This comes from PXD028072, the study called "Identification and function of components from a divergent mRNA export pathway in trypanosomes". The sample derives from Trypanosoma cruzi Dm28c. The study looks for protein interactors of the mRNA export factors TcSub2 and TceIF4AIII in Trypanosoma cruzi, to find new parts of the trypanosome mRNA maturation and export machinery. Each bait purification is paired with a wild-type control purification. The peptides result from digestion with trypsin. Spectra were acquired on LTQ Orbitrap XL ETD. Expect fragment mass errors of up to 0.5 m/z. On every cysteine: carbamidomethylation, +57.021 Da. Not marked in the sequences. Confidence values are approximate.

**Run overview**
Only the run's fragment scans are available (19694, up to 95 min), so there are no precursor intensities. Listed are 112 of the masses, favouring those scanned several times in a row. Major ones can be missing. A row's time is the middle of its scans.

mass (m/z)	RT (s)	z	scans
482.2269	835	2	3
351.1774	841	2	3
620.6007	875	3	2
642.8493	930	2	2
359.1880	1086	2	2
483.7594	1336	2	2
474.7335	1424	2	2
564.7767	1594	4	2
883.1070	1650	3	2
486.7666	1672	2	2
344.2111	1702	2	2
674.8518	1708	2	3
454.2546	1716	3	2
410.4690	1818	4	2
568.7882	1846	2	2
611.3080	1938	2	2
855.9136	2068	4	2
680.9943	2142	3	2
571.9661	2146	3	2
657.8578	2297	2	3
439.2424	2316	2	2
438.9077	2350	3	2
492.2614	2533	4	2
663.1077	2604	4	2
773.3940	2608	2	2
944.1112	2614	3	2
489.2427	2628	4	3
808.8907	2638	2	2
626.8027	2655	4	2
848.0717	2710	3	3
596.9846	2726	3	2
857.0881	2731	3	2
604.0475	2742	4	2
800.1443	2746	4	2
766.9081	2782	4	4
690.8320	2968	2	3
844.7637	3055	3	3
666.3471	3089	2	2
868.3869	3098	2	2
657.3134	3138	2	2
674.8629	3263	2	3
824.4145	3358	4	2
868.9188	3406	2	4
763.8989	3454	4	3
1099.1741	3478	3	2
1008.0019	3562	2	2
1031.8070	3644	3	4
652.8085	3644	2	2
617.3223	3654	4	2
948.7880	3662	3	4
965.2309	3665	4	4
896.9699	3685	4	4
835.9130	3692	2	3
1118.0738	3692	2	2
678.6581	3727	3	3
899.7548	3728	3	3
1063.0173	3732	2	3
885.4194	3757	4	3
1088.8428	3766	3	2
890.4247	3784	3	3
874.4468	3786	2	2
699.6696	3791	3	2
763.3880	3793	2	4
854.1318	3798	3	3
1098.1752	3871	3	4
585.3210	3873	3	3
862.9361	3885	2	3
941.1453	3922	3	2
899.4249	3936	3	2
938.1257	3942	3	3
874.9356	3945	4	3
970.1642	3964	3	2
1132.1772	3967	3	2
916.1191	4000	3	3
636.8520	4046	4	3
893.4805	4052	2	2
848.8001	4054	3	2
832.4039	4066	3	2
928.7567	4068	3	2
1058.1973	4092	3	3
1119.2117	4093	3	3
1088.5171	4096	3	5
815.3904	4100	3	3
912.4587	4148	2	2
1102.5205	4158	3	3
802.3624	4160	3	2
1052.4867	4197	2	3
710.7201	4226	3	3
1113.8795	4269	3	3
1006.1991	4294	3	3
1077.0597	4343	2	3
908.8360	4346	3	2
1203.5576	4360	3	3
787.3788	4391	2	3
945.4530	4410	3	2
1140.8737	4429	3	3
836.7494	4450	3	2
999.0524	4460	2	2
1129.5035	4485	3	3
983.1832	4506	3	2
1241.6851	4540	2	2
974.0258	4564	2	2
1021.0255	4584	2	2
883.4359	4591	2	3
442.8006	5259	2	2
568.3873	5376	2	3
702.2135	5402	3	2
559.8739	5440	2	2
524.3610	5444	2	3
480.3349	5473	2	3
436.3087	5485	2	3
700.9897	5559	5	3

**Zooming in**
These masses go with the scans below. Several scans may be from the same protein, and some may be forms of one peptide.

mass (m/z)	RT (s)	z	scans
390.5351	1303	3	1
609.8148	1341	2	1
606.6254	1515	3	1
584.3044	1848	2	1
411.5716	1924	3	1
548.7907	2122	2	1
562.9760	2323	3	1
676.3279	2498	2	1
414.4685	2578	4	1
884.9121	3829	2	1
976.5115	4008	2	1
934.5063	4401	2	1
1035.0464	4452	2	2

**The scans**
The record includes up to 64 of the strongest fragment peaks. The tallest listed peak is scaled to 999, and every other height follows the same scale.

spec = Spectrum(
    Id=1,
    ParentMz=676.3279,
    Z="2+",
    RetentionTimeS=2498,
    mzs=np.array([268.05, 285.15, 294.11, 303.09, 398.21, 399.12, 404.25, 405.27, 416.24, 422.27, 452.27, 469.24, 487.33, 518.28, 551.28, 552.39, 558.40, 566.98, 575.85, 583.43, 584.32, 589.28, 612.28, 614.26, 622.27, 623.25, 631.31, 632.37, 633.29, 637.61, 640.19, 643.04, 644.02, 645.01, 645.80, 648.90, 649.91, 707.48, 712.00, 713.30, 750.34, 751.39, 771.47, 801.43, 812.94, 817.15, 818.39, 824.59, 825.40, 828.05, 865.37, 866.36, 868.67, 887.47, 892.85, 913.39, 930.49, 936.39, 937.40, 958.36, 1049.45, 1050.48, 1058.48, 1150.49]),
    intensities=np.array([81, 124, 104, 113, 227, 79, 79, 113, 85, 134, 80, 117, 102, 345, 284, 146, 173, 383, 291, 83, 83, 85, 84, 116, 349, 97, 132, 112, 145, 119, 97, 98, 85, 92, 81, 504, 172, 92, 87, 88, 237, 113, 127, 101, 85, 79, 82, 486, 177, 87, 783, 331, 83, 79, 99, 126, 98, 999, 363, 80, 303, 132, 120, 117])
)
Candidate sequences: {"SNTLADQAEQFK": 0.99}
Source protein: Putative vesicle-associated membrane protein (C4B63_31g54, A0A2V2VEA2)
Assignments: 294.11 = y2, 422.27 = y3, 551.28 = y4, 622.27 = y5, 750.34 = y6, 865.37 = y7, 936.39 = y8, 1049.45 = y9, 1150.49 = y10, 575.85 = y10^2, 303.09 = b3, 416.24 = b4, 487.33 = b5, 801.43 = b8, 930.49 = b9, 1058.48 = b10, 404.25 = y3-H2O, 285.15 = b3-H2O, 398.21 = b4-H2O, 469.24 = b5-H2O, 713.30 = b7-NH3, 913.39 = b9-NH3, 623.25 = y5+i, 751.39 = y6+i, 866.36 = y7+i, 937.40 = y8+i, 1050.48 = y9+i

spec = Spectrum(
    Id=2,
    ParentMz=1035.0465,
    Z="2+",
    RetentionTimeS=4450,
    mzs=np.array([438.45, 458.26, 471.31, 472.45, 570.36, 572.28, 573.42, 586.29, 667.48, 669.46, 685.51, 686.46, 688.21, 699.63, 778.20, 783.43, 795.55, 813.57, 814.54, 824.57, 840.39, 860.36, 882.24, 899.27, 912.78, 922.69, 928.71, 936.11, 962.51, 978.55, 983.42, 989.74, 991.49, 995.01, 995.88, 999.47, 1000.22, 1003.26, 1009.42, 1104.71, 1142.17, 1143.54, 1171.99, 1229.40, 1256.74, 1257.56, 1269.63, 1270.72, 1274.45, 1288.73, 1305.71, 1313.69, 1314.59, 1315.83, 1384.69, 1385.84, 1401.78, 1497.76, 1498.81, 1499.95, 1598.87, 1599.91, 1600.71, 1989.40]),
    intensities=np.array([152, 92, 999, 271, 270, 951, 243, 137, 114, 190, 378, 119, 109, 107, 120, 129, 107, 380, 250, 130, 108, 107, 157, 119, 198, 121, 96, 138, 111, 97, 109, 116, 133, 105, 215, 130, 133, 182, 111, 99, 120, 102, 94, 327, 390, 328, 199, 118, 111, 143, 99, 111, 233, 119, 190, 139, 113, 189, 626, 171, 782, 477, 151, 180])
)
Candidate sequences: {"(-17.03)-QYPVVVLTCNVGALTPAQR": 0.99}
Source protein: Thimet oligopeptidase (TCDM_02893, V5B526)
Assignments: 572.28 = y5, 685.51 = y6, 813.57 = y8, 570.36 = b5, 669.46 = b6, 1256.74 = b11, 1313.69 = b12, 1384.69 = b13, 1497.76 = b14, 667.48 = y6-H2O, 795.55 = y8-H2O, 471.31 = y4 or b4, 1598.87 = y15 or b15, 573.42 = y5+i, 686.46 = y6+i, 814.54 = y8+i, 1257.56 = b11+i, 1385.84 = b13+i

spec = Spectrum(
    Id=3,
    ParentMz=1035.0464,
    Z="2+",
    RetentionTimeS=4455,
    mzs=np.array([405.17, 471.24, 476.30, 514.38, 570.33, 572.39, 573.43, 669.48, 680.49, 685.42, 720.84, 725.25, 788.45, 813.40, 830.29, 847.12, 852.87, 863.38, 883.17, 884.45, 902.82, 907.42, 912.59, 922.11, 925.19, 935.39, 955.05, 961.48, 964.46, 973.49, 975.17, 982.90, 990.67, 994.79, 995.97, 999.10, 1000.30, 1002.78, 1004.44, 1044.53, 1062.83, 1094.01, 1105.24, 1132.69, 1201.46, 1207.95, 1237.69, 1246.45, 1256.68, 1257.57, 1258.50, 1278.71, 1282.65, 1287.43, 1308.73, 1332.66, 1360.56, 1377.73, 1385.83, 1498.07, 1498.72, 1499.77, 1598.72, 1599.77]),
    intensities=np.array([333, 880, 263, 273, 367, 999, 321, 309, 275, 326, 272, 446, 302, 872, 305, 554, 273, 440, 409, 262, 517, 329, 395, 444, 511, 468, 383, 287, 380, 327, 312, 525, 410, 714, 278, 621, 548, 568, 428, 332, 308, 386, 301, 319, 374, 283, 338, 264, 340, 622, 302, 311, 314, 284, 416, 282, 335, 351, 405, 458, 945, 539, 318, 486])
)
Same precursor as scan 2 and at about the same time. Recurring here: that scan's b5, b6, b11, y5, y6 and y8.
Candidate sequences: {"(-17.03)-QYPVVVLTCNVGALTPAQR": 0.99}
Source protein: Thimet oligopeptidase (TCDM_02893, V5B526)
Assignments: 572.39 = y5, 685.42 = y6, 813.40 = y8, 912.59 = y9, 1287.43 = y12, 1499.77 = y14, 570.33 = b5, 669.48 = b6, 1256.68 = b11, 471.24 = y4 or b4, 1598.72 = y15 or b15, 573.43 = y5+i

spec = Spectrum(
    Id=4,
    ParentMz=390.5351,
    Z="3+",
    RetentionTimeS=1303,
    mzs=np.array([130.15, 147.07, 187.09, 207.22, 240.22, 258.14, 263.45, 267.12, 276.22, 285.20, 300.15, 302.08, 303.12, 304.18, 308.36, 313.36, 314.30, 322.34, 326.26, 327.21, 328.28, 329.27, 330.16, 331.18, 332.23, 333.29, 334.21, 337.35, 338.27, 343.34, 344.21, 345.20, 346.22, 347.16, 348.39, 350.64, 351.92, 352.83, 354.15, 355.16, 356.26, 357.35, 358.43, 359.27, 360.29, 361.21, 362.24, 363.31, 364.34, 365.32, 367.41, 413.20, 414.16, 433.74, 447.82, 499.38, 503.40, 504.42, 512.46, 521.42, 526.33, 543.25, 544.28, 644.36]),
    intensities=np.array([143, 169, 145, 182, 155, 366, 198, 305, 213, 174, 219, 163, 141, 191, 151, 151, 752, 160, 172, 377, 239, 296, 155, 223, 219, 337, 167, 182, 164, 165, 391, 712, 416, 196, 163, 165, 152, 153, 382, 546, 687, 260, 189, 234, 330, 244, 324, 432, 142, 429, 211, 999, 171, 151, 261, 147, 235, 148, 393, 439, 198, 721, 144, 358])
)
Candidate sequences: {"GDRVDTLHEK": 0.99}
Source protein: Putative vesicle-associated membrane protein (C4B63_31g54, A0A2V2VEA2)
Assignments: 147.07 = y1, 276.22 = y2, 413.20 = y3, 526.33 = y4, 314.30 = y5^2, 499.38 = y8^2, 333.29 = y8^3, 329.27 = b3, 543.25 = b5, 644.36 = b6, 447.82 = b8^2, 512.46 = b9^2, 414.16 = y3+i, 544.28 = b5+i

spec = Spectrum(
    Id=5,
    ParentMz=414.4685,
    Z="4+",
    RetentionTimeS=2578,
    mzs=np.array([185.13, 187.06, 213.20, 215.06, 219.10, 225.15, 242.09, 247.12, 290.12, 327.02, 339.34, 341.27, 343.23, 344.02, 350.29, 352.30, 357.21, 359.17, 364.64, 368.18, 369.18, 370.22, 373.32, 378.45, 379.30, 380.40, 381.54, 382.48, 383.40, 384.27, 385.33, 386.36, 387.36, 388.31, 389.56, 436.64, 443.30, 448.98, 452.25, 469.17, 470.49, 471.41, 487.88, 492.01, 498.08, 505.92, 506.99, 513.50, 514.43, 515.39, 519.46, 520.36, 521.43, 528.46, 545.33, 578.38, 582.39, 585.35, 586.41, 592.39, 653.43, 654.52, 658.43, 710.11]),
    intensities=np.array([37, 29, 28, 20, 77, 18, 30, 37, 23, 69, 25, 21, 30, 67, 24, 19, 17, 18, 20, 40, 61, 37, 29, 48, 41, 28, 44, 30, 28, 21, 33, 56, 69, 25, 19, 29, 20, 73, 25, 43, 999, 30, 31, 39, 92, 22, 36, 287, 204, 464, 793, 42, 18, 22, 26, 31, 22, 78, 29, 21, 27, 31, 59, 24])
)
Candidate sequences: not identified

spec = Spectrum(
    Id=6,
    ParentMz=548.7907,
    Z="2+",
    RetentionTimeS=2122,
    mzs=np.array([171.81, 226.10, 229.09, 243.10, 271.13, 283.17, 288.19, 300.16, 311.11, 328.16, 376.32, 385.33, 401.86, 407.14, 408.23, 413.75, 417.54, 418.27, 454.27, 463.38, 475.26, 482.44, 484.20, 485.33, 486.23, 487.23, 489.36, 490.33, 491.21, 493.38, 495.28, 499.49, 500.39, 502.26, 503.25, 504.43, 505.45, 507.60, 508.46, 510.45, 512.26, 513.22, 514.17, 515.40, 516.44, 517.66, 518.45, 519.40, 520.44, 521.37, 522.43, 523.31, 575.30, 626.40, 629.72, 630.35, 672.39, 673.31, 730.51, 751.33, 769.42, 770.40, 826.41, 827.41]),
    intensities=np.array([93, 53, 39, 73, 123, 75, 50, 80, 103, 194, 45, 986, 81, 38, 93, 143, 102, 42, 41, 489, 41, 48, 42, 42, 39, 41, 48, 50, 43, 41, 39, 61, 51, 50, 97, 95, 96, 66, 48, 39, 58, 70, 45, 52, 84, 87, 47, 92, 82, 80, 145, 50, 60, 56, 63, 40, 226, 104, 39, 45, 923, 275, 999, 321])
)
Candidate sequences: {"GNVGPPGTELR": 0.99}
Source protein: Putative vesicle-associated membrane protein (C4B63_31g54, A0A2V2VEA2)
Assignments: 288.19 = y2, 575.30 = y5, 672.39 = y6, 769.42 = y7, 385.33 = y7^2, 826.41 = y8, 413.75 = y8^2, 463.38 = y9^2, 271.13 = b3, 328.16 = b4, 751.33 = y7-H2O, 311.11 = b4-NH3, 407.14 = b5-H2O, 408.23 = b5-NH3, 243.10 = a3, 300.16 = a4, 673.31 = y6+i, 770.40 = y7+i, 827.41 = y8+i

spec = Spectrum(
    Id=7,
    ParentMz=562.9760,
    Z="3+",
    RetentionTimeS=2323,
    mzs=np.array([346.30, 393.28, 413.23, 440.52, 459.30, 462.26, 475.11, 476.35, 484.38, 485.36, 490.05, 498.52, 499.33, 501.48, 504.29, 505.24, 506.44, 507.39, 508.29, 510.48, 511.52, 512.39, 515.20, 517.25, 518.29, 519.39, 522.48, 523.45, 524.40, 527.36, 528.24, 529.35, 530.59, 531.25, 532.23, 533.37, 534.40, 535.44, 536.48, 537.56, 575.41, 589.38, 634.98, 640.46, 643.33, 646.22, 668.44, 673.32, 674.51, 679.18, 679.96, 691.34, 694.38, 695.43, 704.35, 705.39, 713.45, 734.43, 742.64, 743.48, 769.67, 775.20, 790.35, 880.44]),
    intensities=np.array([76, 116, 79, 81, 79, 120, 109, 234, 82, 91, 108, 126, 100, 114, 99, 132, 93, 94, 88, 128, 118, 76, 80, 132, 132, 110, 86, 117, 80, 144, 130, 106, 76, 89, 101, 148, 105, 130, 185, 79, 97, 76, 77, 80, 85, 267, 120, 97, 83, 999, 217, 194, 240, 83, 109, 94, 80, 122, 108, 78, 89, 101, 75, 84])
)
Candidate sequences: {"GKLNAAITQVQTAESR": 0.99}
Source protein: Retrotransposon hot spot (RHS) protein (TCDM_12365, V5B362)
Assignments: 462.26 = y4, 691.34 = y6, 346.30 = y6^2, 790.35 = y7, 510.48 = y9^2, 413.23 = b4, 484.38 = b5, 668.44 = b7, 713.45 = b14^2

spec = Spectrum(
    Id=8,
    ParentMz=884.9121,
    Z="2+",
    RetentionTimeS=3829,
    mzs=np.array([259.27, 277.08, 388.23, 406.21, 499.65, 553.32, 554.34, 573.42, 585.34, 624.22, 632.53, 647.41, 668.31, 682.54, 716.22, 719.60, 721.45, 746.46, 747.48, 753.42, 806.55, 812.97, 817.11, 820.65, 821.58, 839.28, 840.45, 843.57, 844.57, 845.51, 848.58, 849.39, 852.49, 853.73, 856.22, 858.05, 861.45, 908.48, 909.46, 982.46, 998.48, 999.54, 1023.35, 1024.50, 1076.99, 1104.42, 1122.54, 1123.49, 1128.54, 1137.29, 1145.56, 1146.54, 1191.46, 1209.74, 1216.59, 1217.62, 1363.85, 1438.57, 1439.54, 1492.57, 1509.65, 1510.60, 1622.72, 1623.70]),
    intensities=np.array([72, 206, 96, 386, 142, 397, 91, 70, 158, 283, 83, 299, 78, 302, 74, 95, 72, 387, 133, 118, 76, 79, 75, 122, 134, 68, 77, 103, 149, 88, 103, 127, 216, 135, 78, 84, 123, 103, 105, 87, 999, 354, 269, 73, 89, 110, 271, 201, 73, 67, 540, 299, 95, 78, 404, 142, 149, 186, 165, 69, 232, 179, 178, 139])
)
Candidate sequences: {"(+42.01)-SFEFAFHDVSNDAIK": 0.99}
Source protein: Uncharacterized protein (C3747_187g137c, A0A2V2V354)
Assignments: 647.41 = y6, 746.46 = y7, 861.45 = y8, 998.48 = y9, 1145.56 = y10, 573.42 = y10^2, 1216.59 = y11, 682.54 = y12^2, 820.65 = y14^2, 277.08 = b2, 406.21 = b3, 553.32 = b4, 624.22 = b5, 908.48 = b7, 1023.35 = b8, 1122.54 = b9, 1438.57 = b12, 1509.65 = b13, 1622.72 = b14, 1128.54 = y10-NH3, 259.27 = b2-H2O, 388.23 = b3-H2O, 753.42 = b6-H2O, 1104.42 = b9-H2O, 1191.46 = b10-H2O, 1492.57 = b13-NH3, 554.34 = b4+i, 747.48 = y7+i, 999.54 = y9+i, 1024.50 = b8+i, 1123.49 = b9+i, 1146.54 = y10+i, 1217.62 = y11+i, 1439.54 = b12+i, 1510.60 = b13+i, 1623.70 = b14+i

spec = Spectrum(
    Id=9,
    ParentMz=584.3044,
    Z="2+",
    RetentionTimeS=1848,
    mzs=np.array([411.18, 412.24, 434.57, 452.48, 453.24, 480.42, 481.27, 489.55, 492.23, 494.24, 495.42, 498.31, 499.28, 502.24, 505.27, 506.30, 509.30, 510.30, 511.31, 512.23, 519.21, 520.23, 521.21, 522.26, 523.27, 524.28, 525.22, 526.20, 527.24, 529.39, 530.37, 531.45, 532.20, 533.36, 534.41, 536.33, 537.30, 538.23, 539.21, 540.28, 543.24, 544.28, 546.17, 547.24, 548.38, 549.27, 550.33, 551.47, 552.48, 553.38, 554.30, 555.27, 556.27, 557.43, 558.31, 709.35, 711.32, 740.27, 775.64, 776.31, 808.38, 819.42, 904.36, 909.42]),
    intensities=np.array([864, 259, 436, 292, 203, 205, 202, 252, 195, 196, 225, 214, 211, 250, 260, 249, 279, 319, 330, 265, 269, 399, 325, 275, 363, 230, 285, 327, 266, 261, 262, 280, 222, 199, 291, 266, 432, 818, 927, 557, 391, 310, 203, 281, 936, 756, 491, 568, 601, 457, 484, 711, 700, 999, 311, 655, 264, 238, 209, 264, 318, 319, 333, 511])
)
Candidate sequences: {"NGSTVQAVYTK": 0.85, "another sequence or form": 0.15}
Source protein: Retrotransposon hot spot (RHS) protein (TCDM_12365, V5B362)
Assignments: 411.18 = y3, 510.30 = y4, 709.35 = y6, 808.38 = y7, 909.42 = y8, 492.23 = y4-H2O, 740.27 = b8-NH3, 412.24 = y3+i

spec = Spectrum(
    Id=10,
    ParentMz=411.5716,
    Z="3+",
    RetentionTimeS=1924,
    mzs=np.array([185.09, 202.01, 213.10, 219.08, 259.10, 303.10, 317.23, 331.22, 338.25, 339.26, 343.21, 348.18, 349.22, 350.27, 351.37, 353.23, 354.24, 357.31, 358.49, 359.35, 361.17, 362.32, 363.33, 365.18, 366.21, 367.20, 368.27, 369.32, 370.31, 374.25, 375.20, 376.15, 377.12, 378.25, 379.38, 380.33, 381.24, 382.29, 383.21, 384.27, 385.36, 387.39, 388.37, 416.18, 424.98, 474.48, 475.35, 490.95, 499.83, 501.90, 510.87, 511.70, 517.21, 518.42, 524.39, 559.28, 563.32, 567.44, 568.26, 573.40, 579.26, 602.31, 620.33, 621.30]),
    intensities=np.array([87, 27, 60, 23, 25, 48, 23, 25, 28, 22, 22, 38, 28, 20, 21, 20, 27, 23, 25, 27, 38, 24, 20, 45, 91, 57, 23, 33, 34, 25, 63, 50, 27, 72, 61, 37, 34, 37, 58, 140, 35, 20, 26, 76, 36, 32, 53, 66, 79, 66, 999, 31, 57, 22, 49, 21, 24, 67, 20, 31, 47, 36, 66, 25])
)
Candidate sequences: {"VIATVPGKEYR": 0.80, "another sequence or form": 0.20}
Source protein: Putative vesicle-associated membrane protein (C4B63_31g54, A0A2V2VEA2), if the peptide is right
Assignments: 338.25 = y2, 510.87 = y9^2, 213.10 = b2, 366.21 = y6-H2O^2, 185.09 = a2

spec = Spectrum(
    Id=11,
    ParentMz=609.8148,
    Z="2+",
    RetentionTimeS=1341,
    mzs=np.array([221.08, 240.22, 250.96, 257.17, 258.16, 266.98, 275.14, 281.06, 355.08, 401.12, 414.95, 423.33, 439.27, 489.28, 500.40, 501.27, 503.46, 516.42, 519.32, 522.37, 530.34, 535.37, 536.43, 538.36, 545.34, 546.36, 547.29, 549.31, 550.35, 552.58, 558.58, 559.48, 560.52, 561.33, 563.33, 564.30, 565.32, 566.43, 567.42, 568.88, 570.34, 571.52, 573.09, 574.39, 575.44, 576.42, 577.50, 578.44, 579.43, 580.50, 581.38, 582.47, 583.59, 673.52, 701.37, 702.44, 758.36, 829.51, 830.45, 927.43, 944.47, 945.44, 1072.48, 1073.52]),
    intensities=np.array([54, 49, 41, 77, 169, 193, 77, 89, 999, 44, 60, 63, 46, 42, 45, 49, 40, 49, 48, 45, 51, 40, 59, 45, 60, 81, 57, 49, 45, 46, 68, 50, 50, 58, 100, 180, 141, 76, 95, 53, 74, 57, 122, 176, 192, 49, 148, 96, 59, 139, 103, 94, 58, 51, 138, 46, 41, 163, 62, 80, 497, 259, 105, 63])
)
Candidate sequences: {"RPNAYVQDQK": 0.80, "another sequence or form": 0.20}
Source protein: Retrotransposon hot spot (RHS) protein (TCDM_12365, V5B362), if the peptide is right
Assignments: 275.14 = y2, 439.27 = b4, 701.37 = b6, 829.51 = b7, 944.47 = b8, 1072.48 = b9, 257.17 = y2-H2O, 258.16 = y2-NH3, 501.27 = y4-NH3, 927.43 = b8-NH3, 702.44 = b6+i, 830.45 = b7+i, 945.44 = b8+i, 1073.52 = b9+i

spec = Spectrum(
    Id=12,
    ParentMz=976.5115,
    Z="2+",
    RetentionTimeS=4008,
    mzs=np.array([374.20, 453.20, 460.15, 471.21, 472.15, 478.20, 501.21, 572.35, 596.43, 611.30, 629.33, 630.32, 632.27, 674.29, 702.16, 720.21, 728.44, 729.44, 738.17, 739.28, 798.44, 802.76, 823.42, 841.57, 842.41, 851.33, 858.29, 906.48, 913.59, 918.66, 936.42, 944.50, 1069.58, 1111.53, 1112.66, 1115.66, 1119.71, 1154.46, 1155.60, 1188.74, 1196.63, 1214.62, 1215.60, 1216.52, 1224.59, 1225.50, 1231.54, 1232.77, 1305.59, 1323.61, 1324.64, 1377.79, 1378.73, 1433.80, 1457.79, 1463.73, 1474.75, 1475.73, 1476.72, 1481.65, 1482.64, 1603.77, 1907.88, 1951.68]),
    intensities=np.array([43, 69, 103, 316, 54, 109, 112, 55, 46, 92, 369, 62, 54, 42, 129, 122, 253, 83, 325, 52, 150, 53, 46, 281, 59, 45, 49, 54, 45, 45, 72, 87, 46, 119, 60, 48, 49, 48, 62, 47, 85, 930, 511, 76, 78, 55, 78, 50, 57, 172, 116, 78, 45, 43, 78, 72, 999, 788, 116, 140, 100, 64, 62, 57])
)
Candidate sequences: {"GSGFEPYPYLLVGTPGIGK": 0.99}
Source protein: Retrotransposon hot spot (RHS) protein (TCDM_12365, V5B362)
Assignments: 374.20 = y4, 471.21 = y5, 572.35 = y6, 629.33 = y7, 728.44 = y8, 841.57 = y9, 1214.62 = y12, 1377.79 = y13, 1474.75 = y14, 1603.77 = y15, 478.20 = b5, 738.17 = b7, 1111.53 = b10, 1224.59 = b11, 1323.61 = b12, 1481.65 = b14, 453.20 = y5-H2O, 611.30 = y7-H2O, 823.42 = y9-H2O, 1196.63 = y12-H2O, 1457.79 = y14-NH3, 460.15 = b5-H2O, 720.21 = b7-H2O, 1305.59 = b12-H2O, 1463.73 = b14-H2O, 472.15 = y5+i, 630.32 = y7+i, 729.44 = y8+i, 739.28 = b7+i, 842.41 = y9+i, 1112.66 = b10+i, 1215.60 = y12+i, 1225.50 = b11+i, 1324.64 = b12+i, 1378.73 = y13+i, 1475.73 = y14+i, 1482.64 = b14+i

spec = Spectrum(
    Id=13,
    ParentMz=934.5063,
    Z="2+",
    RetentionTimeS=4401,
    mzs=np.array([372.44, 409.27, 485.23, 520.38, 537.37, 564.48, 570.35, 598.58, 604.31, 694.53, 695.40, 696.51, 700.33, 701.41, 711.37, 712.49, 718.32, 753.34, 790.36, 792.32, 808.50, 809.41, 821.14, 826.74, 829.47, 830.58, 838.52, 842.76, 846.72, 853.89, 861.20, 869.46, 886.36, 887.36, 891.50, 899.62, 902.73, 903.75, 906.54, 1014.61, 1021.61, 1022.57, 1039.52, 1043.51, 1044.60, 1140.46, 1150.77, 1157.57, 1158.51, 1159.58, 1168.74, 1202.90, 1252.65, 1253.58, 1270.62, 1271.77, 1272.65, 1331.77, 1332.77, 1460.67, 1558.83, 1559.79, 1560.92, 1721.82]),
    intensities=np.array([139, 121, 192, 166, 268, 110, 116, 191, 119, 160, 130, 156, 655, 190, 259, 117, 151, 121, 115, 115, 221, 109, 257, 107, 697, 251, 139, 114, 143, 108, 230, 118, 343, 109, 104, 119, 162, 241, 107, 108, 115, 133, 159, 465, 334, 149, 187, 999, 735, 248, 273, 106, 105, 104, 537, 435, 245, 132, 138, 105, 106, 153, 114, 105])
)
Candidate sequences: {"LLEEILNLTEYQVYK": 0.99}
Source protein: Retrotransposon hot spot (RHS) protein (TCDM_12365, V5B362)
Assignments: 409.27 = y3, 537.37 = y4, 700.33 = y5, 829.47 = y6, 1043.51 = y8, 1157.57 = y9, 1270.62 = y10, 485.23 = b4, 711.37 = b6, 1039.52 = b9, 1168.74 = b10, 1331.77 = b11, 1558.83 = b13, 1721.82 = b14, 1252.65 = y10-H2O, 808.50 = b7-NH3, 1021.61 = b9-H2O, 1022.57 = b9-NH3, 570.35 = a5, 701.41 = y5+i, 712.49 = b6+i, 809.41 = b7-NH3+i, 830.58 = y6+i, 1044.60 = y8+i, 1158.51 = y9+i, 1271.77 = y10+i, 1332.77 = b11+i

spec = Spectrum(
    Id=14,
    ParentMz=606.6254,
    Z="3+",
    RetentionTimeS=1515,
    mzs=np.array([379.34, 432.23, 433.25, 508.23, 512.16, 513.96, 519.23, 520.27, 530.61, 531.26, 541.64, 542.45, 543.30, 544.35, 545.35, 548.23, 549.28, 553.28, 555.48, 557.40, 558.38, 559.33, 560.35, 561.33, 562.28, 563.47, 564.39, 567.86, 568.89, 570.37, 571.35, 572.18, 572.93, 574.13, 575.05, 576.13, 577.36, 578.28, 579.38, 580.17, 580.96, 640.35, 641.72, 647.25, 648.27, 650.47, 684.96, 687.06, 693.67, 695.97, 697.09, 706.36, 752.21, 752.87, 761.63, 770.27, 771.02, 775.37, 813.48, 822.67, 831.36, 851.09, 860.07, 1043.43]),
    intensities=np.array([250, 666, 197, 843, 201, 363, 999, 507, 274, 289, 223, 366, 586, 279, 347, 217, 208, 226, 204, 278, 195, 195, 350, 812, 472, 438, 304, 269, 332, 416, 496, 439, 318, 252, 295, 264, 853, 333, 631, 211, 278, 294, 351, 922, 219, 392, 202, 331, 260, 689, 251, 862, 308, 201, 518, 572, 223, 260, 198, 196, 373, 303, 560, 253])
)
Candidate sequences: {"VGGTIEKDDGAQQSGAER": 0.99}
Source protein: Retrotransposon hot spot (RHS) protein (TCDM_12365, V5B362)
Assignments: 432.23 = y4, 519.23 = y5, 647.25 = y6, 775.37 = y7, 695.97 = y13^2, 752.21 = y14^2, 831.36 = y16^2, 860.07 = y17^2, 557.40 = b6, 1043.43 = b11, 650.47 = b13^2, 693.67 = b14^2, 684.96 = b14-H2O^2, 813.48 = b17-H2O^2, 822.67 = b17^2 or y16-H2O^2, 433.25 = y4+i, 648.27 = y6+i

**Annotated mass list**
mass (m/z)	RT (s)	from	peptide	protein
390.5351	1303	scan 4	GDRVDTLHEK	Putative vesicle-associated membrane protein (A0A2V2VEA2)
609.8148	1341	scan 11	RPNAYVQDQK (uncertain)	Retrotransposon hot spot (RHS) protein (V5B362), if the peptide is right
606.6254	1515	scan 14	VGGTIEKDDGAQQSGAER	Retrotransposon hot spot (RHS) protein (V5B362)
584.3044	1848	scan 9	NGSTVQAVYTK	Retrotransposon hot spot (RHS) protein (V5B362)
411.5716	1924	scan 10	VIATVPGKEYR (uncertain)	Putative vesicle-associated membrane protein (A0A2V2VEA2), if the peptide is right
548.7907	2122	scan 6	GNVGPPGTELR	Putative vesicle-associated membrane protein (A0A2V2VEA2)
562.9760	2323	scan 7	GKLNAAITQVQTAESR	Retrotransposon hot spot (RHS) protein (V5B362)
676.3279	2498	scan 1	SNTLADQAEQFK	Putative vesicle-associated membrane protein (A0A2V2VEA2)
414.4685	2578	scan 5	no label	-
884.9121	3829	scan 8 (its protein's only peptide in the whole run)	(+42.01)-SFEFAFHDVSNDAIK	Uncharacterized protein (A0A2V2V354) (rests on one peptide)
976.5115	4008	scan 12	GSGFEPYPYLLVGTPGIGK	Retrotransposon hot spot (RHS) protein (V5B362)
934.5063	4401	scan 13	LLEEILNLTEYQVYK	Retrotransposon hot spot (RHS) protein (V5B362)
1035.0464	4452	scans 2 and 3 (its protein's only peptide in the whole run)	(-17.03)-QYPVVVLTCNVGALTPAQR	Thimet oligopeptidase (V5B526) (rests on one peptide)

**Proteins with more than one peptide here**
- Scans 1, 4 and 6: 3 peptides of Putative vesicle-associated membrane protein (C4B63_31g54, A0A2V2VEA2). These scans cover residues 93-103 and 149-170 of its 215 residues. Scan 10 may belong here too.
- Scans 7, 9, 12, 13 and 14: 5 peptides of Retrotransposon hot spot (RHS) protein (TCDM_12365, V5B362). These scans cover residues 114-128, 155-170, 373-390, 442-460 and 591-601 of its 758 residues. Scan 11 may belong here too.